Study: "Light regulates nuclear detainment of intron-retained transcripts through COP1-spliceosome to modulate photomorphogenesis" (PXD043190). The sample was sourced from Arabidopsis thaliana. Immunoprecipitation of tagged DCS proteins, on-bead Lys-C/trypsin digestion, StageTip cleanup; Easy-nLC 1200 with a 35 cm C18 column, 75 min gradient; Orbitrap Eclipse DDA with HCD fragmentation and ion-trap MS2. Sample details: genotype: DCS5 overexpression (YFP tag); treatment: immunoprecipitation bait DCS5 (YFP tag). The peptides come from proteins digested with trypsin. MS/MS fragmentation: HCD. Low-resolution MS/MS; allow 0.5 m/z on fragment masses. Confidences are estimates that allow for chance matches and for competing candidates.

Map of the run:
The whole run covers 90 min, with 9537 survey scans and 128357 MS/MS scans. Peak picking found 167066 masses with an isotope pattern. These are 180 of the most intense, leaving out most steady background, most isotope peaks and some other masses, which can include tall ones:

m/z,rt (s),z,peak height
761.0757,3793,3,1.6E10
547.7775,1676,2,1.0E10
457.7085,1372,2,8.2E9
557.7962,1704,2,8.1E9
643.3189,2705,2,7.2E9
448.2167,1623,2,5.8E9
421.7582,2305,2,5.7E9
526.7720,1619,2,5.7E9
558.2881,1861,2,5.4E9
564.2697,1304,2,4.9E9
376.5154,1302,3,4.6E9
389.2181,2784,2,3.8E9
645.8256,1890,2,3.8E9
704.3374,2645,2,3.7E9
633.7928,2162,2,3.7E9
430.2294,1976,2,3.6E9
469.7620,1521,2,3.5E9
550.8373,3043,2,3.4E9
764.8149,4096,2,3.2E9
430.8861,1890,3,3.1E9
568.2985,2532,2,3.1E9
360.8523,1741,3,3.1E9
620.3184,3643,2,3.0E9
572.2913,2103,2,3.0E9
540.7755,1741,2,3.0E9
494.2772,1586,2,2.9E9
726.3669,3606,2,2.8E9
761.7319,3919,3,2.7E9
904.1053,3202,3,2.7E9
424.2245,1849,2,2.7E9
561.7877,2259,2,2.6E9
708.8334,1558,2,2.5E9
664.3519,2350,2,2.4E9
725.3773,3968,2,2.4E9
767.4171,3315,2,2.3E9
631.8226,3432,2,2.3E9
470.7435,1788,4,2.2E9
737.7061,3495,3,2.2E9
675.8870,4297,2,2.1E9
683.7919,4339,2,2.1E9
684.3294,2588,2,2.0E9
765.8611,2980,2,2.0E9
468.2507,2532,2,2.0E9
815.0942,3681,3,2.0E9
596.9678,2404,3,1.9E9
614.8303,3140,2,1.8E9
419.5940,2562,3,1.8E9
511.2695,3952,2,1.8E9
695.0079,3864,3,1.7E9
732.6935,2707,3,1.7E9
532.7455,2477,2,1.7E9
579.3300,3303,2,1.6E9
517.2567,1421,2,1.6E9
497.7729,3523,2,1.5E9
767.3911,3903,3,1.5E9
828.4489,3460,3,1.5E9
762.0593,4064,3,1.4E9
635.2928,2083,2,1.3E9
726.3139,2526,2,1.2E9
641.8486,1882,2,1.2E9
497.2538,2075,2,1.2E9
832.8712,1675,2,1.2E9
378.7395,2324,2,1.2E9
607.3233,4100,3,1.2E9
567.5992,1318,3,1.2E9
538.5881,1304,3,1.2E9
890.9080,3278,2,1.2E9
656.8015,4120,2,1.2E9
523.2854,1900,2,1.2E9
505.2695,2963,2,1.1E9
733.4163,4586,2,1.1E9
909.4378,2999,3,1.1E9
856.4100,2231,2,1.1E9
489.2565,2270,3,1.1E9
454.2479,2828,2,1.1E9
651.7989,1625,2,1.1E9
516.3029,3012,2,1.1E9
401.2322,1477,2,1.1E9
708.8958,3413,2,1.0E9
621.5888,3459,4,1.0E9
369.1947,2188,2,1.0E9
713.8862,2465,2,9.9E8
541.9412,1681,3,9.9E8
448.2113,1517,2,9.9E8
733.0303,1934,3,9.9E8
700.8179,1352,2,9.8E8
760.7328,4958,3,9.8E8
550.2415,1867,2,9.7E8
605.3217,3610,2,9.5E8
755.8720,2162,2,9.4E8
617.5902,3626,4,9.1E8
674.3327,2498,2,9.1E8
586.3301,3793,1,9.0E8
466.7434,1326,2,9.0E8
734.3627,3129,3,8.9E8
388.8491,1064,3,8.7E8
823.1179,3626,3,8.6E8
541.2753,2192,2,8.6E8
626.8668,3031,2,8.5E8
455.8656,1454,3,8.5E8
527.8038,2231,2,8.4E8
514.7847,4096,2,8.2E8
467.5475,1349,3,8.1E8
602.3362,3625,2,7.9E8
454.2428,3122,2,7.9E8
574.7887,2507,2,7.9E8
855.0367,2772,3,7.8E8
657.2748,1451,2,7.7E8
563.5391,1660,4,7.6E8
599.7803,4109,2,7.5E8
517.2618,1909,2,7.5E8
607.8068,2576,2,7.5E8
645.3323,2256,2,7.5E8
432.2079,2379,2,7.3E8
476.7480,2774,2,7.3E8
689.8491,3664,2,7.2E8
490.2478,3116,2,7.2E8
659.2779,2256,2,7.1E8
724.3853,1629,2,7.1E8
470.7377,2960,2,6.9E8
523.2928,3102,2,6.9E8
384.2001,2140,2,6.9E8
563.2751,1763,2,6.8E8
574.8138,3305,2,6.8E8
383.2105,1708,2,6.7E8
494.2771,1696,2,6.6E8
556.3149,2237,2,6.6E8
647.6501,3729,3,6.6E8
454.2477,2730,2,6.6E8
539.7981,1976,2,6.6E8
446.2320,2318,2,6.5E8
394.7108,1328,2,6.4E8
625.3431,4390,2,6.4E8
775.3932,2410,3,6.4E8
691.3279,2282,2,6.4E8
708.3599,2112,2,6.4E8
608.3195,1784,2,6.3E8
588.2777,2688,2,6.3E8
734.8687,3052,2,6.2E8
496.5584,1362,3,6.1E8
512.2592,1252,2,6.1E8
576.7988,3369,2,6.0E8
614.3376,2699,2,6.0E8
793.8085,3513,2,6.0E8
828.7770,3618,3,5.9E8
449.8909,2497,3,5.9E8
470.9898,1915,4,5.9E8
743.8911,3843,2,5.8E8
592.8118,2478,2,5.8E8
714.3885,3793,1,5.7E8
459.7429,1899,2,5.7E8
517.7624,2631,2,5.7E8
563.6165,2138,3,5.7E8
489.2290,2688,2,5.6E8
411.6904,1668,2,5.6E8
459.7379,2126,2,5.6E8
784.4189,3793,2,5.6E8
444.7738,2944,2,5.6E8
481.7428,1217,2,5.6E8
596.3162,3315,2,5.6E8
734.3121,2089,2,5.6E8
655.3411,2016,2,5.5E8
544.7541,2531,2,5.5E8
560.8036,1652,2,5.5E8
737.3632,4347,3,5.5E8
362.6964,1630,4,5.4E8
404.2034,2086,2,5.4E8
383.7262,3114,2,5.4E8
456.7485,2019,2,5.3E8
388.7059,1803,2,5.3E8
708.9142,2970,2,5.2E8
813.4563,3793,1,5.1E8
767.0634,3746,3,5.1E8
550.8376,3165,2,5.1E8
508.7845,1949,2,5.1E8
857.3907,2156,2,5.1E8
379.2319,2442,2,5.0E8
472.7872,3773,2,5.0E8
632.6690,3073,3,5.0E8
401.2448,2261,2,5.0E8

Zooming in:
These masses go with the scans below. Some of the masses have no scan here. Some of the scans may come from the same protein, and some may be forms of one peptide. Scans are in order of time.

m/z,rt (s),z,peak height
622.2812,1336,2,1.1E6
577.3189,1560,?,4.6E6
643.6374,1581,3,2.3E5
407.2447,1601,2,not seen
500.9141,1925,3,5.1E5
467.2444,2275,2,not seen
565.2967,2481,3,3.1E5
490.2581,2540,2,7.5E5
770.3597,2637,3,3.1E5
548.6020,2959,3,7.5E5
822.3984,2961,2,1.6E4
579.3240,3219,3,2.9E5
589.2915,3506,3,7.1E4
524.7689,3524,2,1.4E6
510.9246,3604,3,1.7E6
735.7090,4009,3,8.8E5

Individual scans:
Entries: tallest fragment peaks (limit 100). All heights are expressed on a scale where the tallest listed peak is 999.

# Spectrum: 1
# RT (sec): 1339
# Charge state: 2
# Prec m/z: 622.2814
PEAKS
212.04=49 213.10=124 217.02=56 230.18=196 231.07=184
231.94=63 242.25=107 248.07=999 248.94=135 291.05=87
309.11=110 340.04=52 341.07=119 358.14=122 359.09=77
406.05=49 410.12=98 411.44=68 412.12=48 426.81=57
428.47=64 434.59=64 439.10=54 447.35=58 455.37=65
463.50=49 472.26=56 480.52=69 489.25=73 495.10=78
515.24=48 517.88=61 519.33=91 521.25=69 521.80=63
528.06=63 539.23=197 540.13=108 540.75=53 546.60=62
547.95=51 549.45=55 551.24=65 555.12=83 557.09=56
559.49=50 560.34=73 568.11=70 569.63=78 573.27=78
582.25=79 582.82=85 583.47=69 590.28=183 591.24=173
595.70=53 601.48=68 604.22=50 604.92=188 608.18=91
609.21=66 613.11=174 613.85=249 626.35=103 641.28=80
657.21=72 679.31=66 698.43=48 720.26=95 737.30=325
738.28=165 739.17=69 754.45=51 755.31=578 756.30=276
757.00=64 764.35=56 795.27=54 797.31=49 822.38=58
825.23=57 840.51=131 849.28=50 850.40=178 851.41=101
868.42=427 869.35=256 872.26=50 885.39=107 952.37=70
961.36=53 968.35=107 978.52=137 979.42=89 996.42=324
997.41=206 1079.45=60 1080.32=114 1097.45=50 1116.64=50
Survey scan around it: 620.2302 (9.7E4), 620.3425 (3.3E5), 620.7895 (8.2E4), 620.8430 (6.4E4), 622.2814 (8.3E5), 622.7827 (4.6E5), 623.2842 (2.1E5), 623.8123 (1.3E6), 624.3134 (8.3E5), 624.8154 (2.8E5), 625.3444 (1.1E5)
Interpretation: NGHTESELQTQ
Confidence in the match: confident, 99%
From: Non-lysosomal glucosylceramidase (C24_LOCUS17486, A0A5S9XRL0)
Identified fragments: 248.07 -> y2 +TQ; 489.25 -> y4 +LQ; 309.11 -> b3 +NGH; 410.12 -> b4 +T; 539.23 -> b5 +E; 626.35 -> b6 +S; 755.31 -> b7 +E; 868.42 -> b8 +L; 996.42 -> b9 +Q; 1097.45 -> b10 +T; 230.18 -> y2-H2O; 358.14 -> y3-H2O; 472.26 -> y4-NH3; 291.05 -> b3-H2O; 521.25 -> b5-H2O; 608.18 -> b6-H2O; 737.30 -> b7-H2O; 850.40 -> b8-H2O; 978.52 -> b9-H2O; 1079.45 -> b10-H2O; 756.30 -> b7 isotope; 869.35 -> b8 isotope; 997.41 -> b9 isotope

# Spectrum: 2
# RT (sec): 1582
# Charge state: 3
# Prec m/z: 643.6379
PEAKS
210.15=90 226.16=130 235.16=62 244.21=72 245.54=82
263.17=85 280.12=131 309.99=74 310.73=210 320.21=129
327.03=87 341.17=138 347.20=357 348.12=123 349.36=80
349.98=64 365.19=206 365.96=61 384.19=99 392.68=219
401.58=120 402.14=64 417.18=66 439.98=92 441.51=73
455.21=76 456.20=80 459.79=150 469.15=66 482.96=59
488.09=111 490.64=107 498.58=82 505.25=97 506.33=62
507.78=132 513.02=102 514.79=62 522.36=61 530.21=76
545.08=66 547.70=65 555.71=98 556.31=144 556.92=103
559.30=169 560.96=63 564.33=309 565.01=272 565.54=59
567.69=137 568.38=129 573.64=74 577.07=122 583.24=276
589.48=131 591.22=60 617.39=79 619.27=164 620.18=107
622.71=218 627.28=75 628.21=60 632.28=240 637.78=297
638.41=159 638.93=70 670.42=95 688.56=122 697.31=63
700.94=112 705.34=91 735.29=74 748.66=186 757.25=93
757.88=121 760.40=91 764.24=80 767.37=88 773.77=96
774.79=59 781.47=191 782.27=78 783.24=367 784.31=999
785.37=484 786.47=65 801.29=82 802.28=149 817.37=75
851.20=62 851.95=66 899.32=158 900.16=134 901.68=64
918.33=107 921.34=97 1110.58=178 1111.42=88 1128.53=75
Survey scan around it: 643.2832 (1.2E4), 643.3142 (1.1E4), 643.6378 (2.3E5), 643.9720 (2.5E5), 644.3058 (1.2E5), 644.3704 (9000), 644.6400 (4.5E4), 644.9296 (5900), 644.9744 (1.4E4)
Interpretation: QVHPDKNPNDPQAAHNF
Confidence in the match: confident, 99%
From: DNAJ heat shock N-terminal domain-containing protein (At1g21080, F4HWD5)
Identified fragments: 280.12 -> y2 +NF; 417.18 -> y3 +H; 488.09 -> y4 +A; 559.30 -> y5 +A; 784.31 -> y7 +PQ; 899.32 -> y8 +D; 1110.58 -> y10 +PN; 555.71 -> y10++; 783.24 -> y14++; 365.19 -> b3 +QVH; 577.07 -> b5 +PD; 705.34 -> b6 +K; 757.25 -> b14++; 767.37 -> y7-NH3; 210.15 -> b2-H2O; 347.20 -> b3-H2O; 564.33 -> b10-H2O++; 637.78 -> p-H2O+++; 785.37 -> y7 isotope; 1111.42 -> y10 isotope

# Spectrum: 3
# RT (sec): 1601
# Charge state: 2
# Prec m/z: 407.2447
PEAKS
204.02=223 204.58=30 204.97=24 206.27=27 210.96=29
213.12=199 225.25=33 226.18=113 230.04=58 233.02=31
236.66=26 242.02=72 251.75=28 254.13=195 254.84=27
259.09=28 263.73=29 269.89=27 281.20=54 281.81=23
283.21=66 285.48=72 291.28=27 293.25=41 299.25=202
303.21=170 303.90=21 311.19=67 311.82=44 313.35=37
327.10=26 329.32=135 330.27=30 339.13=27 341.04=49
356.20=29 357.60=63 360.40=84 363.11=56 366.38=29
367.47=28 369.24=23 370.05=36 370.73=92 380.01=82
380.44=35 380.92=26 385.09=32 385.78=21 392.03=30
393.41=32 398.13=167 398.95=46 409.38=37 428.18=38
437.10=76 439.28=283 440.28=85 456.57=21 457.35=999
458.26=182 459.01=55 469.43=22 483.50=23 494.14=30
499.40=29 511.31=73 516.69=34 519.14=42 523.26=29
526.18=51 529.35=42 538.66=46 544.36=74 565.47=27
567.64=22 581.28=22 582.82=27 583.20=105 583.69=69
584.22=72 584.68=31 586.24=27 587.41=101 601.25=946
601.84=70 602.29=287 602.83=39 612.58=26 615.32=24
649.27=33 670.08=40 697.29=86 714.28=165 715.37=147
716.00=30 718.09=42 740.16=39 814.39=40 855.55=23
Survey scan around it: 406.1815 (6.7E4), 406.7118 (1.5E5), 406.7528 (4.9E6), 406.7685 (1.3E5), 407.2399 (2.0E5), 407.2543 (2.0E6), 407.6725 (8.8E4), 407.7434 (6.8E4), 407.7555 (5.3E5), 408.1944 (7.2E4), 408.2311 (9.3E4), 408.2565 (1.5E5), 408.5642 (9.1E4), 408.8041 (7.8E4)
Interpretation: VIGSPGVGK
Confidence in the match: confident, 99%
From: Protein SEEDLING PLASTID DEVELOPMENT 1 (SPD1, F4J3R7)
Identified fragments: 204.02 -> y2 +GK; 303.21 -> y3 +V; 360.40 -> y4 +G; 457.35 -> y5 +P; 544.36 -> y6 +S; 601.25 -> y7 +G; 714.28 -> y8 +I; 213.12 -> b2 +VI; 511.31 -> b6; 697.29 -> y8-NH3; 398.13 -> p-H2O++; 458.26 -> y5 isotope

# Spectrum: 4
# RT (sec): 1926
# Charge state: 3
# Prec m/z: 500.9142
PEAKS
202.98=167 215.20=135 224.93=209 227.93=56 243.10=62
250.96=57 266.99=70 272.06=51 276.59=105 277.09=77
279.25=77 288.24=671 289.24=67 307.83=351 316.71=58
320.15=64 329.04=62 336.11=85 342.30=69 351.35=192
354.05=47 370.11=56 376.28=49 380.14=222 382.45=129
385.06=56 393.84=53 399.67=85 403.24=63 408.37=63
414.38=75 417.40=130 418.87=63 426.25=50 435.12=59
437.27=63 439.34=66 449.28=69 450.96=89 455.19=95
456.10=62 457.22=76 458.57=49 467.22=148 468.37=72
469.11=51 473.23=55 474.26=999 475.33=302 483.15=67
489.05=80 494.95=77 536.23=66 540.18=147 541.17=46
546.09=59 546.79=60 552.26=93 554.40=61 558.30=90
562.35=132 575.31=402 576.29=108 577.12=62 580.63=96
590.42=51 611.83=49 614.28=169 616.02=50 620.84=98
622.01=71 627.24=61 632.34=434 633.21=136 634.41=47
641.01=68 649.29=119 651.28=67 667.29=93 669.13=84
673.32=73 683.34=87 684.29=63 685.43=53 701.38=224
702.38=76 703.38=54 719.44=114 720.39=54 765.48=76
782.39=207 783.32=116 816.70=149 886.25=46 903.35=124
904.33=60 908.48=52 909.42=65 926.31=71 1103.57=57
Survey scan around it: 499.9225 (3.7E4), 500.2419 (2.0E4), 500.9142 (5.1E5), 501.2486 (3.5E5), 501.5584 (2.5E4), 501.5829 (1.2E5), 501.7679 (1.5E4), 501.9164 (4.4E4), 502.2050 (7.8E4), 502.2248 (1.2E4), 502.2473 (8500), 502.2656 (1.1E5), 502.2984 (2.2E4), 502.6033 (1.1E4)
Interpretation: LEHSLSDSGTGELR
Confidence in the match: confident, 99%
From: Phosphatidate phosphatase PAH1 (PAH1, Q9SF47)
Identified fragments: 288.24 -> y2 +LR; 474.26 -> y4 +GE; 575.31 -> y5 +T; 632.34 -> y6 +G; 719.44 -> y7 +S; 243.10 -> b2 +LE; 380.14 -> b3 +H; 467.22 -> b4 +S; 667.29 -> b6 +LS; 782.39 -> b7 +D; 558.30 -> y5-NH3; 614.28 -> y6-H2O; 701.38 -> y7-H2O; 351.35 -> y7-H2O++; 620.84 -> y12-H2O++; 562.35 -> b5-H2O; 649.29 -> b6-H2O; 215.20 -> a2; 552.26 -> a5 or y11-H2O++; 475.33 -> y4 isotope; 576.29 -> y5 isotope; 633.21 -> y6 isotope; 720.39 -> y7 isotope; 783.32 -> b7 isotope

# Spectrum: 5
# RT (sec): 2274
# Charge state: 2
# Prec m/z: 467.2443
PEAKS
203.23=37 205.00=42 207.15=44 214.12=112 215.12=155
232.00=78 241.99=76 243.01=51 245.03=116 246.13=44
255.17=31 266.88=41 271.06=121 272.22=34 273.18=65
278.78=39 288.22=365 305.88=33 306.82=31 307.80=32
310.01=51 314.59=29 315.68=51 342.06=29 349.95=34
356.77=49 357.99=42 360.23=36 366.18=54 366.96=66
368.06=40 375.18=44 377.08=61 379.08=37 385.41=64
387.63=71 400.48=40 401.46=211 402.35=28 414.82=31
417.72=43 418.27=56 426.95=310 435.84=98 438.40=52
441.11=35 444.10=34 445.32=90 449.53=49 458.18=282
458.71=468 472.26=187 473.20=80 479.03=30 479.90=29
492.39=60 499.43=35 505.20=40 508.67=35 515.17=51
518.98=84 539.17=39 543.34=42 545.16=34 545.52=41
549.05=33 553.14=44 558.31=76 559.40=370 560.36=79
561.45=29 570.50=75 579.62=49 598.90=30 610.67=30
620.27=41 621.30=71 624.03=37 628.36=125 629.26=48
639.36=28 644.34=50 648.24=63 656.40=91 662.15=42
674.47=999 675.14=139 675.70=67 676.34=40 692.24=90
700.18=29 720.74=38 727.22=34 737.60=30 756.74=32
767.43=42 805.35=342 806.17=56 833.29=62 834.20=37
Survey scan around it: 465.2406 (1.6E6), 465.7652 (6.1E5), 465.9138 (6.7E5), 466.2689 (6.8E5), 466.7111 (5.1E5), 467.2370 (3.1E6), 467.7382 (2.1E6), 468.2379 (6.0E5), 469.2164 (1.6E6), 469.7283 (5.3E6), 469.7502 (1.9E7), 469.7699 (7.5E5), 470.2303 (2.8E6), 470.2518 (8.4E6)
Interpretation: QMDSAILR
Confidence in the match: confident, 99%
From: hypothetical protein (AT9943_LOCUS7779, A0A7G2EC15)
Identified fragments: 288.22 -> y2 +LR; 401.46 -> y3 +I; 472.26 -> y4 +A; 559.40 -> y5 +S; 674.47 -> y6 +D; 805.35 -> y7 +M; 375.18 -> b3 +QMD; 656.40 -> y6-H2O; 515.17 -> b5-H2O; 628.36 -> b6-H2O; 271.06 -> y2-NH3 or y5-H2O++; 458.71 -> p-H2O++; 402.35 -> y3 isotope; 473.20 -> y4 isotope; 560.36 -> y5 isotope; 806.17 -> y7 isotope

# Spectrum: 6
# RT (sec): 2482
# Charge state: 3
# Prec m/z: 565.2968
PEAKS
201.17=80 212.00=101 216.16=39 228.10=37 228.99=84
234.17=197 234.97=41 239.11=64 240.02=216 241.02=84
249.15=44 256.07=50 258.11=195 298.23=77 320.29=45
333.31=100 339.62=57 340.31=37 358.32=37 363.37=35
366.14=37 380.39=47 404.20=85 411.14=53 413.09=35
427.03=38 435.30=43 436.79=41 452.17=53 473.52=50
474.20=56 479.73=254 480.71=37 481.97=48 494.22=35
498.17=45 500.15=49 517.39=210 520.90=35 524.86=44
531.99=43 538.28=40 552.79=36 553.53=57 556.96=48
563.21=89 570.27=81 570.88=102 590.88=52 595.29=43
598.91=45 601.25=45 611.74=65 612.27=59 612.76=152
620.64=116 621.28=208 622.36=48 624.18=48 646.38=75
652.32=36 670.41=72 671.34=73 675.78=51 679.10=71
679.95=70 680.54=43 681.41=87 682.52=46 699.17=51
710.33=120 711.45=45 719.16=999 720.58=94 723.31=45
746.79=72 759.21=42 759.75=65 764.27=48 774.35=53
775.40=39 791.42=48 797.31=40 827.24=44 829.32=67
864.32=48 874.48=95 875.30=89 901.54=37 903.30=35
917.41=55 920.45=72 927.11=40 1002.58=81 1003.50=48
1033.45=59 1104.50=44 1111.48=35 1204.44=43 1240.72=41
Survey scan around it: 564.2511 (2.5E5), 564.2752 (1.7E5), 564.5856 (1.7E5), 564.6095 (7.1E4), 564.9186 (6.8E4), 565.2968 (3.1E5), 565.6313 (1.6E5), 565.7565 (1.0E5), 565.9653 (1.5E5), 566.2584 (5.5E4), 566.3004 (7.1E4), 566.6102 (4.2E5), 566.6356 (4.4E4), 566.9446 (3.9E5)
Interpretation: EQPVTHQDLELAVSK
Confidence in the match: confident, 99%
From: Protein SEEDLING PLASTID DEVELOPMENT 1 (SPD1, F4J3R7)
Identified fragments: 234.17 -> y2 +SK; 333.31 -> y3 +V; 404.20 -> y4 +A; 517.39 -> y5 +L; 646.38 -> y6 +E; 874.48 -> y8 +DL; 1002.58 -> y9 +Q; 570.27 -> y10++ +H; 1240.72 -> y11 +T; 621.28 -> y11++; 670.41 -> y12++ +V; 719.16 -> y13++ +P; 479.73 -> y13+++; 258.11 -> b2 +EQ; 524.86 -> b9++; 681.41 -> b12++ +ELA; 216.16 -> y2-H2O; 538.28 -> b5-NH3; 1003.50 -> y9 isotope

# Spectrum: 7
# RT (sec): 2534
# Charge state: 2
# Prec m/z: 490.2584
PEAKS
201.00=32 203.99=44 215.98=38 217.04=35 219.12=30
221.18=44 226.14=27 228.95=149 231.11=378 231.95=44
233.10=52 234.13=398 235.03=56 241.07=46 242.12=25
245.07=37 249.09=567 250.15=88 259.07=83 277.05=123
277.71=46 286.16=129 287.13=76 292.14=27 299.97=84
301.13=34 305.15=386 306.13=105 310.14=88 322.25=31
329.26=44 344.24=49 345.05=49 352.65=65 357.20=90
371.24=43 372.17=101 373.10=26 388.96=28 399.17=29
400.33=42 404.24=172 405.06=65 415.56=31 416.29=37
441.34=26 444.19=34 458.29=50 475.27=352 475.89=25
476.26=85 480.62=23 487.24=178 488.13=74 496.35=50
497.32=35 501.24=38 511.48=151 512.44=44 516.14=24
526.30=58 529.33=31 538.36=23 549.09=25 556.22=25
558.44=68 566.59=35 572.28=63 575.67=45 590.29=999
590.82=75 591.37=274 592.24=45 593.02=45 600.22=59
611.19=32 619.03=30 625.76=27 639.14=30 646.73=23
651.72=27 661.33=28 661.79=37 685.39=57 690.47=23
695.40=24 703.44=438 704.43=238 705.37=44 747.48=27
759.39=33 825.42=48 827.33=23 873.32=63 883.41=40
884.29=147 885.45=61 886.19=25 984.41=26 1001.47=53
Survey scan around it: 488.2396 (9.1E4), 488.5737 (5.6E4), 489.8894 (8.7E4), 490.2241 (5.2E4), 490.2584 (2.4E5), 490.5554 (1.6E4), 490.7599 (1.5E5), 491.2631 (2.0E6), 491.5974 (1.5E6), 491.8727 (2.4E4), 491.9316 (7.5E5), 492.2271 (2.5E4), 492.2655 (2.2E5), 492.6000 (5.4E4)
Interpretation: EFIDAVASK
Confidence in the match: confident, 99%
From: Isocitrate dehydrogenase [NADP], chloroplastic/mitochondrial (At5g14590, Q8LPJ5)
Identified fragments: 234.13 -> y2 +SK; 305.15 -> y3 +A; 404.24 -> y4 +V; 475.27 -> y5 +A; 590.29 -> y6 +D; 703.44 -> y7 +I; 277.05 -> b2 +EF; 458.29 -> y5-NH3; 572.28 -> y6-H2O; 685.39 -> y7-H2O; 259.07 -> b2-H2O; 372.17 -> b3-H2O; 487.24 -> b4-H2O; 249.09 -> a2; 373.10 -> b3-H2O isotope; 405.06 -> y4 isotope; 488.13 -> b4-H2O isotope; 704.43 -> y7 isotope

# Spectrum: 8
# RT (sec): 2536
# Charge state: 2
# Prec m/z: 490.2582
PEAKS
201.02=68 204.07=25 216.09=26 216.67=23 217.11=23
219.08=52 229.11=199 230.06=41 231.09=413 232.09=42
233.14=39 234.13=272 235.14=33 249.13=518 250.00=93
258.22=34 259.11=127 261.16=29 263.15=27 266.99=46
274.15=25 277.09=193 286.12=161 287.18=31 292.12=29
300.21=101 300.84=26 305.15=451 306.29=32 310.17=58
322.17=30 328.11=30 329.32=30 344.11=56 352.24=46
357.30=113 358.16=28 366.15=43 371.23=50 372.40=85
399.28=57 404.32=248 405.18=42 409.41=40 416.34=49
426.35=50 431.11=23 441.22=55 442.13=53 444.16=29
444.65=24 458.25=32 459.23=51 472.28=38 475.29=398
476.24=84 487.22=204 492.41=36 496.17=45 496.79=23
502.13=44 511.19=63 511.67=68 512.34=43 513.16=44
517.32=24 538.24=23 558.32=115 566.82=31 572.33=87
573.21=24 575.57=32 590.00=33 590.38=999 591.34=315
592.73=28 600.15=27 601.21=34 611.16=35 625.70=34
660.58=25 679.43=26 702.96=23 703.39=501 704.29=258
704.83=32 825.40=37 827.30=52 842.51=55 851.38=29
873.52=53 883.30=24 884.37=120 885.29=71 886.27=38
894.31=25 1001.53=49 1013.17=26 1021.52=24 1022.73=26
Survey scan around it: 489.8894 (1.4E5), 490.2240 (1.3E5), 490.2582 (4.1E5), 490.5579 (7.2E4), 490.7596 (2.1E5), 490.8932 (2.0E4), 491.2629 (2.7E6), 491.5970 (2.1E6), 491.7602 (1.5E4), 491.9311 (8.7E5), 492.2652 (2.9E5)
The same precursor as scan 7 and at about the same time. The peaks in common include that scan's b2, y2, y3, y4, y5, y6 and y7.
Interpretation: EFIDAVASK
Confidence in the match: confident, 99%
From: Isocitrate dehydrogenase [NADP], chloroplastic/mitochondrial (At5g14590, Q8LPJ5)
Identified fragments: 234.13 -> y2 +SK; 305.15 -> y3 +A; 404.32 -> y4 +V; 475.29 -> y5 +A; 590.38 -> y6 +D; 703.39 -> y7 +I; 277.09 -> b2 +EF; 216.09 -> y2-H2O; 458.25 -> y5-NH3; 229.11 -> y5-H2O++; 572.33 -> y6-H2O; 259.11 -> b2-H2O; 487.22 -> b4-H2O; 558.32 -> b5-H2O; 249.13 -> a2; 405.18 -> y4 isotope; 476.24 -> y5 isotope; 591.34 -> y6 isotope; 704.29 -> y7 isotope

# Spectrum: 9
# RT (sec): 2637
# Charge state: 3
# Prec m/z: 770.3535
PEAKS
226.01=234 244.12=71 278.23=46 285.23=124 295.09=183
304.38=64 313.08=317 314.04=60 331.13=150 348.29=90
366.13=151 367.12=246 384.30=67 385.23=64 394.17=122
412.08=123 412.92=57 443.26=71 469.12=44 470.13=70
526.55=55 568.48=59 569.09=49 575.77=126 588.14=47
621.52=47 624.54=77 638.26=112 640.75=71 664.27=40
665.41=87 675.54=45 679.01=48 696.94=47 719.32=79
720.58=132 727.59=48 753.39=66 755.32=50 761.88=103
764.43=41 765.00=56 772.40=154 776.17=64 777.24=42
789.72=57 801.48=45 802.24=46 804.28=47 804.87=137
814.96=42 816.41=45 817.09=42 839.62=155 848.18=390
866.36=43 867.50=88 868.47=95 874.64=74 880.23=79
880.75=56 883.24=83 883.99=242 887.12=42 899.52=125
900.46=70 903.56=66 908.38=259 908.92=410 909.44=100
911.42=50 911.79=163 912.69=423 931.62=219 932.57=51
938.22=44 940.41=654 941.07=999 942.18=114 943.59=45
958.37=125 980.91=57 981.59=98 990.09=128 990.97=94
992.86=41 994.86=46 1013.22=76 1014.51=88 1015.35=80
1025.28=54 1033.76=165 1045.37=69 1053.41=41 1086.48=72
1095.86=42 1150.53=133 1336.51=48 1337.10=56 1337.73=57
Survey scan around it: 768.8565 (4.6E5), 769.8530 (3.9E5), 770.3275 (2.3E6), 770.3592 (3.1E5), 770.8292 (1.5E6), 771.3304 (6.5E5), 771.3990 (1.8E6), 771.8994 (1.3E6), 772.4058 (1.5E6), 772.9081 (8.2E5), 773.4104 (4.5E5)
Interpretation: ENSVGGASGLTGEHFNSTIM[Oxidation]ER
Confidence in the match: confident, 99%
From: Non-lysosomal glucosylceramidase (C24_LOCUS17486, A0A5S9XRL0)
Identified fragments: 665.41 -> y5; 866.36 -> y7 +NS; 1150.53 -> y9 +HF; 575.77 -> y9++; 1336.51 -> y11 +GE; 719.32 -> y12++ +T; 804.87 -> y14++ +GL; 848.18 -> y15++ +S; 883.24 -> y16++ +A; 911.79 -> y17++ +G; 940.41 -> y18++ +G; 990.09 -> y19++ +V; 1033.76 -> y20++ +S; 244.12 -> b2 +EN; 331.13 -> b3 +S; 931.62 -> y18-H2O++; 313.08 -> b3-H2O; 412.08 -> b4-H2O; 226.01 -> b2-H2O or y3++

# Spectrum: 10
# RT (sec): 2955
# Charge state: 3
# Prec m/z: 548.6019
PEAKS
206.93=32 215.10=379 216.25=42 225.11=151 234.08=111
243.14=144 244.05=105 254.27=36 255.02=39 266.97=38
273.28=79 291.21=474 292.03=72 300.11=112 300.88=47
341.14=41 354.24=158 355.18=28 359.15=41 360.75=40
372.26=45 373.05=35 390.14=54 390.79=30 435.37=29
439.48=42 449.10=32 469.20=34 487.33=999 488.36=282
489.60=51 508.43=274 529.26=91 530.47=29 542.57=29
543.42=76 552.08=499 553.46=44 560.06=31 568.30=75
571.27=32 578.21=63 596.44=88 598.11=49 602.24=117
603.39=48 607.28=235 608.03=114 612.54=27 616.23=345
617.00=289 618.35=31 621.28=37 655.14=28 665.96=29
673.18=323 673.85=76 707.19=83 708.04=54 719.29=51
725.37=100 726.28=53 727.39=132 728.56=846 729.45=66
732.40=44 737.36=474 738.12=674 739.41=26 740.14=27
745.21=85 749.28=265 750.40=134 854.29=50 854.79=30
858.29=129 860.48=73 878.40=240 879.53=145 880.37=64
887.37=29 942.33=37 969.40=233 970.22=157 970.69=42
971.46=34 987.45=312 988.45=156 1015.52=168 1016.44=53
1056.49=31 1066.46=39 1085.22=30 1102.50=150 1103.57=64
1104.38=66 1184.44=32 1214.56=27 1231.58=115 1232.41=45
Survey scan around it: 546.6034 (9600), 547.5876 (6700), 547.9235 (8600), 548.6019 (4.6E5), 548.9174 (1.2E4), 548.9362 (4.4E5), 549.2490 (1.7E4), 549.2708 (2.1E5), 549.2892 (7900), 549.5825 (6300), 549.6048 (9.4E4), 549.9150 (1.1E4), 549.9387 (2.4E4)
Interpretation: GIEIESHEFDPVGSK
Confidence in the match: confident, 99%
From: Glutathione S-transferase F6 (GSTF6, P42760) (or a close relative)
Identified fragments: 234.08 -> y2 +SK; 291.21 -> y3 +G; 487.33 -> y5 +PV; 602.24 -> y6 +D; 878.40 -> y8 +EF; 1015.52 -> y9 +H; 508.43 -> y9++; 1102.50 -> y10 +S; 552.08 -> y10++; 1231.58 -> y11 +E; 616.23 -> y11++; 673.18 -> y12++ +I; 737.36 -> y13++ +E; 300.11 -> b3 +GIE; 372.26 -> y4-H2O; 607.28 -> y11-H2O++; 728.56 -> y13-H2O++; 749.28 -> b14++ or y7; 488.36 -> y5 isotope; 603.39 -> y6 isotope; 879.53 -> y8 isotope; 1016.44 -> y9 isotope; 1103.57 -> y10 isotope; 1232.41 -> y11 isotope

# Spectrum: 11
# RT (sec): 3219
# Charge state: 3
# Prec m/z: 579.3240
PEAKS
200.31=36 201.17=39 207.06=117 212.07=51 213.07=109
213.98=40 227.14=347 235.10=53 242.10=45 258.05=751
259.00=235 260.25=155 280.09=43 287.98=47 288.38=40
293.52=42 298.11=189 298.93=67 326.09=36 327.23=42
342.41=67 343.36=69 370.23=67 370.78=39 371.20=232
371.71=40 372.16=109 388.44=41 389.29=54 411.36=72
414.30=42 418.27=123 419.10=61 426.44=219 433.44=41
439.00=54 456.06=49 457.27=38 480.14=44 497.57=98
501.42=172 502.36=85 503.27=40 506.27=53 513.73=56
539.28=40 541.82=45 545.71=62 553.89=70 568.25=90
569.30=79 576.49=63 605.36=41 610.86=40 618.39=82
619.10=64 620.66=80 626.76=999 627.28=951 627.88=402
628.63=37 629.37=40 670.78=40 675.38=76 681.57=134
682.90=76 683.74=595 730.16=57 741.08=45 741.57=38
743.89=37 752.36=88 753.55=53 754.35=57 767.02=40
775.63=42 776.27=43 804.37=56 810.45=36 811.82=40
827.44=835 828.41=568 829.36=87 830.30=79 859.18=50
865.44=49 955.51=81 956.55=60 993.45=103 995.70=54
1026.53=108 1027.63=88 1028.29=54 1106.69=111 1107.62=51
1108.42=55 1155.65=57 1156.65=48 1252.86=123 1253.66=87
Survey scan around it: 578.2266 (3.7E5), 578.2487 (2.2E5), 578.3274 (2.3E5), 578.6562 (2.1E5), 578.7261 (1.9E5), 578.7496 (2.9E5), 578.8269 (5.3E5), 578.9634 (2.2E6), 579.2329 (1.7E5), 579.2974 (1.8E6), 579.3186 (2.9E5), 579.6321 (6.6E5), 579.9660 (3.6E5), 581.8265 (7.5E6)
Interpretation: DAALLPEAKPNDLQIK
Confidence in the match: confident, 99%
From: Similarity to unknown protein (Q9LU52)
Identified fragments: 501.42 -> y4; 827.44 -> y7 +PND; 955.51 -> y8 +K; 1026.53 -> y9 +A; 1155.65 -> y10 +E; 1252.86 -> y11 +P; 626.76 -> y11++; 418.27 -> y11+++; 683.74 -> y12++ +L; 775.63 -> y14++ +AL; 258.05 -> b3 +DAA; 371.20 -> b4 +L; 828.41 -> y7 isotope; 956.55 -> y8 isotope; 1027.63 -> y9 isotope; 1156.65 -> y10 isotope

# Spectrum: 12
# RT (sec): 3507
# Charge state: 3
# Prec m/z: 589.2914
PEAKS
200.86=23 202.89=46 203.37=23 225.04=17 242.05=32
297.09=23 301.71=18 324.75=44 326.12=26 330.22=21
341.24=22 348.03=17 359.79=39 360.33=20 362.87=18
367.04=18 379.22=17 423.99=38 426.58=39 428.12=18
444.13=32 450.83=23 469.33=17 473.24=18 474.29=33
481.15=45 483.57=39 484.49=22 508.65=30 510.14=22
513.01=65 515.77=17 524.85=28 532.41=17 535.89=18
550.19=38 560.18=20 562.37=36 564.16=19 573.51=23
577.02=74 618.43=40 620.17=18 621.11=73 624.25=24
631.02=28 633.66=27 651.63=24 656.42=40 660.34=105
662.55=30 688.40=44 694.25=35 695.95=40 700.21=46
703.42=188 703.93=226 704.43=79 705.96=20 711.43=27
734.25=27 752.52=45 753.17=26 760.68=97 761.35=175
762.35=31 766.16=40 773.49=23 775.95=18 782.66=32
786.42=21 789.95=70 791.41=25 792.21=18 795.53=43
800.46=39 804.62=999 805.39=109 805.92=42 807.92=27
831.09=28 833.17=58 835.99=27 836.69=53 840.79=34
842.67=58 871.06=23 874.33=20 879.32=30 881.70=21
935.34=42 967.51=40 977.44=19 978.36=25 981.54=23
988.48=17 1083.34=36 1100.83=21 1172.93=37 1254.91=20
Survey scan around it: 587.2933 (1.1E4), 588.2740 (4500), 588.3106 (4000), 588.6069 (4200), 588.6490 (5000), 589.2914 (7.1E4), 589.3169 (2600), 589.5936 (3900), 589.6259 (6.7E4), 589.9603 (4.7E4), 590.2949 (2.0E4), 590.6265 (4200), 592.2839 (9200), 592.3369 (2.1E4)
Interpretation: SASDSGGRQEGLLWFR
Confidence in the match: confident, 99%
From: Probable protein phosphatase 2C 64 (PP2C64, Q5PNS9)
Identified fragments: 791.41 -> y6; 524.85 -> y8++ +QE; 660.34 -> y11++ +GGR; 703.42 -> y12++ +S; 761.35 -> y13++ +D; 804.62 -> y14++ +S

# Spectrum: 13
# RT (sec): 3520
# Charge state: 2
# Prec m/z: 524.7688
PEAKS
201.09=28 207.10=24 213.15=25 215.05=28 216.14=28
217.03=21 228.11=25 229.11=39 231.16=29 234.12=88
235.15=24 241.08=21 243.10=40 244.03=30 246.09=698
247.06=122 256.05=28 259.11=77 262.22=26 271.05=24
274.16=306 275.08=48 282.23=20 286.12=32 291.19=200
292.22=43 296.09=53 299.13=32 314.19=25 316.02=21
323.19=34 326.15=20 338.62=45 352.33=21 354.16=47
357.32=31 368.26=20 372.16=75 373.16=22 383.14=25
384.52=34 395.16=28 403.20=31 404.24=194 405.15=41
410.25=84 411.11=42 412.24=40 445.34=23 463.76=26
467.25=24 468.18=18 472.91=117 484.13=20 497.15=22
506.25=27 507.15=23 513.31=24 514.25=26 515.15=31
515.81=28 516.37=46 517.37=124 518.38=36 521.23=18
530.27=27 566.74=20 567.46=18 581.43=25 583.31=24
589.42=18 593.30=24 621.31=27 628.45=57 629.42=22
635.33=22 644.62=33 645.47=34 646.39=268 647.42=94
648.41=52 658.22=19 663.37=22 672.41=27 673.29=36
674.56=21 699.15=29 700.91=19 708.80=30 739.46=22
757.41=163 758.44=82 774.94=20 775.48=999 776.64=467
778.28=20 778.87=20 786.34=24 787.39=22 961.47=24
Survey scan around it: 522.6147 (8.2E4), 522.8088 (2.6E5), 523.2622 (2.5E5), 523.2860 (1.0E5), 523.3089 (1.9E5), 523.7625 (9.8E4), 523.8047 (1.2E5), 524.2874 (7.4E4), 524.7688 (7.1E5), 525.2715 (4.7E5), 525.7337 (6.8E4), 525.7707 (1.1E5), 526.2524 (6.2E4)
Interpretation: SWEELLGSK
Confidence in the match: confident, 99%
From: Phospholipase A1-IIdelta (At2g42690, Q9SJI7)
Identified fragments: 234.12 -> y2 +SK; 291.19 -> y3 +G; 404.24 -> y4 +L; 517.37 -> y5 +L; 646.39 -> y6 +E; 775.48 -> y7 +E; 961.47 -> y8 +W; 274.16 -> b2 +SW; 403.20 -> b3 +E; 216.14 -> y2-H2O; 757.41 -> y7-H2O; 256.05 -> b2-H2O; 514.25 -> b4-H2O; 246.09 -> a2; 405.15 -> y4 isotope; 518.38 -> y5 isotope; 647.42 -> y6 isotope; 776.64 -> y7 isotope

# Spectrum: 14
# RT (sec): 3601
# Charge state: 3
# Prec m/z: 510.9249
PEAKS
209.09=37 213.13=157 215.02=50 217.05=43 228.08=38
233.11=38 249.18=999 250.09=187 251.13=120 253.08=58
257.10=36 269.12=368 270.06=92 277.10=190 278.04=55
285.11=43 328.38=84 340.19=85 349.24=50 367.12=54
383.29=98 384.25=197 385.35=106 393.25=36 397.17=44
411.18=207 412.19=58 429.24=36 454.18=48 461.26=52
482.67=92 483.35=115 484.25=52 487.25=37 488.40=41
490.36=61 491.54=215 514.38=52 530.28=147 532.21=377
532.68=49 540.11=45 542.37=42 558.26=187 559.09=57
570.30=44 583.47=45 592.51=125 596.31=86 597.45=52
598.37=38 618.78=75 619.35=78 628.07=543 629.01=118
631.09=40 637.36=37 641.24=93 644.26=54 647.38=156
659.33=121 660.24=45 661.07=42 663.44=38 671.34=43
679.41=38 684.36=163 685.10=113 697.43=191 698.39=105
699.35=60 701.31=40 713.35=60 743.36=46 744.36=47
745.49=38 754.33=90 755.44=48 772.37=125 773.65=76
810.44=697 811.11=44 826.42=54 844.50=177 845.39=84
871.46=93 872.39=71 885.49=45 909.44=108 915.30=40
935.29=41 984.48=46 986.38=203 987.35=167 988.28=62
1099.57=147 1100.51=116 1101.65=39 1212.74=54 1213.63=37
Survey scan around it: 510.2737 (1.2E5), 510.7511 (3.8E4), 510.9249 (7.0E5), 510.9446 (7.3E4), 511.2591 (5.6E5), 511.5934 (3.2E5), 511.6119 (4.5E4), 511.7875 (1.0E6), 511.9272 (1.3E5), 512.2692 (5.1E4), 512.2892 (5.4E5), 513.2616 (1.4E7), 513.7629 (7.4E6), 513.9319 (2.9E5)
Interpretation: YLASDHFTLVDLH
Confidence in the match: confident, 99%
From: Glutathione S-transferase F6 (GSTF6, P42760)
Identified fragments: 269.12 -> y2 +LH; 384.25 -> y3 +D; 483.35 -> y4 +V; 596.31 -> y5 +L; 697.43 -> y6 +T; 349.24 -> y6++; 844.50 -> y7 +F; 491.54 -> y8++ +H; 592.51 -> y10++ +SD; 628.07 -> y11++ +A; 684.36 -> y12++ +L; 277.10 -> b2 +YL; 340.19 -> y6-H2O++; 532.21 -> b5-H2O; 249.18 -> a2; 698.39 -> y6 isotope; 845.39 -> y7 isotope

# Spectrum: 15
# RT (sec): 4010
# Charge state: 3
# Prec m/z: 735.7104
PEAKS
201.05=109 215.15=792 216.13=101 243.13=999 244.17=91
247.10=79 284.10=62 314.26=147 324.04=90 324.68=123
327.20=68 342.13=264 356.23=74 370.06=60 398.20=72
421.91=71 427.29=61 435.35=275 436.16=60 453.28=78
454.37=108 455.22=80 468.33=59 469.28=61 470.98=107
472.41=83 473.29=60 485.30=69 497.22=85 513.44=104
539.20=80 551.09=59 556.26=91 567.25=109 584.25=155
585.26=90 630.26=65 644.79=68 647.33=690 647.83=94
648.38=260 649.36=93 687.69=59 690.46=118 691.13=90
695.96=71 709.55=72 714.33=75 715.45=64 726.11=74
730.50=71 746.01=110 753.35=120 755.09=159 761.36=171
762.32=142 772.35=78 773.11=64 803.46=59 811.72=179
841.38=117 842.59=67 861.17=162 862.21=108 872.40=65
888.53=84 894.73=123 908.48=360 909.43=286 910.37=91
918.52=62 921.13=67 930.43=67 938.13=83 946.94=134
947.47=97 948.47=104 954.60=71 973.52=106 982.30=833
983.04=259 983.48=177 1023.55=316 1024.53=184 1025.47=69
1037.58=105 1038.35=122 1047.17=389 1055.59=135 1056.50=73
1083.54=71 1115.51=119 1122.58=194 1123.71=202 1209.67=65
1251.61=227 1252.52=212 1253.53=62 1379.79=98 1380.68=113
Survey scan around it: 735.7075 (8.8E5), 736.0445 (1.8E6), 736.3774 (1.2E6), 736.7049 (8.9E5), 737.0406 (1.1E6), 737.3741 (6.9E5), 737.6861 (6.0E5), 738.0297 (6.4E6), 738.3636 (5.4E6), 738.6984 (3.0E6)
Interpretation: IEAGNVIEKEVDFNPDFIR
Confidence in the match: confident, 99%
From: Multifunctional methyltransferase subunit TRM112 homolog A (TRM112A, Q8LFJ5)
Identified fragments: 435.35 -> y3 +FIR; 647.33 -> y5 +PD; 761.36 -> y6 +N; 908.48 -> y7 +F; 1023.55 -> y8 +D; 1122.58 -> y9 +V; 1251.61 -> y10 +E; 1379.79 -> y11 +K; 690.46 -> y11++; 755.09 -> y12++ +E; 811.72 -> y13++ +I; 861.17 -> y14++ +V; 982.30 -> y17++ +AGN; 243.13 -> b2 +IE; 314.26 -> b3 +A; 485.30 -> b5 +GN; 584.25 -> b6 +V; 954.60 -> b9 +IEK; 1083.54 -> b10 +E; 630.26 -> y5-NH3; 746.01 -> y12-H2O++; 567.25 -> b6-NH3; 215.15 -> a2; 436.16 -> y3 isotope; 1024.53 -> y8 isotope; 1252.52 -> y10 isotope

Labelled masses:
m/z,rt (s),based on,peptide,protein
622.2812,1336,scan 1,NGHTESELQTQ,Non-lysosomal glucosylceramidase (A0A5S9XRL0)
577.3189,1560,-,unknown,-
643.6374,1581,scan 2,QVHPDKNPNDPQAAHNF,DNAJ heat shock N-terminal domain-containing protein (F4HWD5)
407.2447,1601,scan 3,VIGSPGVGK,SPD1
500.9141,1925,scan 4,LEHSLSDSGTGELR,PAH1
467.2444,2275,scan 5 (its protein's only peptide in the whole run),QMDSAILR,hypothetical protein (A0A7G2EC15) (rests on one peptide)
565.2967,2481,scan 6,EQPVTHQDLELAVSK,SPD1
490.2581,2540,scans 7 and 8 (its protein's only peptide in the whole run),EFIDAVASK,At5g14590 (rests on one peptide)
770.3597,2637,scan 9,ENSVGGASGLTGEHFNSTIM[Oxidation]ER,Non-lysosomal glucosylceramidase (A0A5S9XRL0)
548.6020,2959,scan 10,GIEIESHEFDPVGSK,GSTF6 (or a close relative)
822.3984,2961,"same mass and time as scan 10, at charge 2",GIEIESHEFDPVGSK,GSTF6 (or a close relative)
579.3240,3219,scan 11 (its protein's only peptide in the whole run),DAALLPEAKPNDLQIK,Similarity to unknown protein (Q9LU52) (rests on one peptide)
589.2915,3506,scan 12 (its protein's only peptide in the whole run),SASDSGGRQEGLLWFR,PP2C64 (rests on one peptide)
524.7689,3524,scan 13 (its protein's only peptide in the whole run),SWEELLGSK,At2g42690 (rests on one peptide)
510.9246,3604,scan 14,YLASDHFTLVDLH,GSTF6
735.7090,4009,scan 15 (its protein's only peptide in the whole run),IEAGNVIEKEVDFNPDFIR,TRM112A (rests on one peptide)

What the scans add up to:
- Scans 1 and 9: 2 peptides of Non-lysosomal glucosylceramidase (C24_LOCUS17486, A0A5S9XRL0). These scans cover residues 4-14 and 236-257 of its 922 residues.
- Scans 3 and 6: 2 peptides of Protein SEEDLING PLASTID DEVELOPMENT 1 (SPD1, F4J3R7). These scans cover residues 145-159 and 218-226 of its 684 residues.
- Scans 10 and 14: 2 peptides of Glutathione S-transferase F6 (GSTF6, P42760). These scans cover residues 99-113 and 156-168 of its 208 residues. 1 of the peptides could also come from a close relative.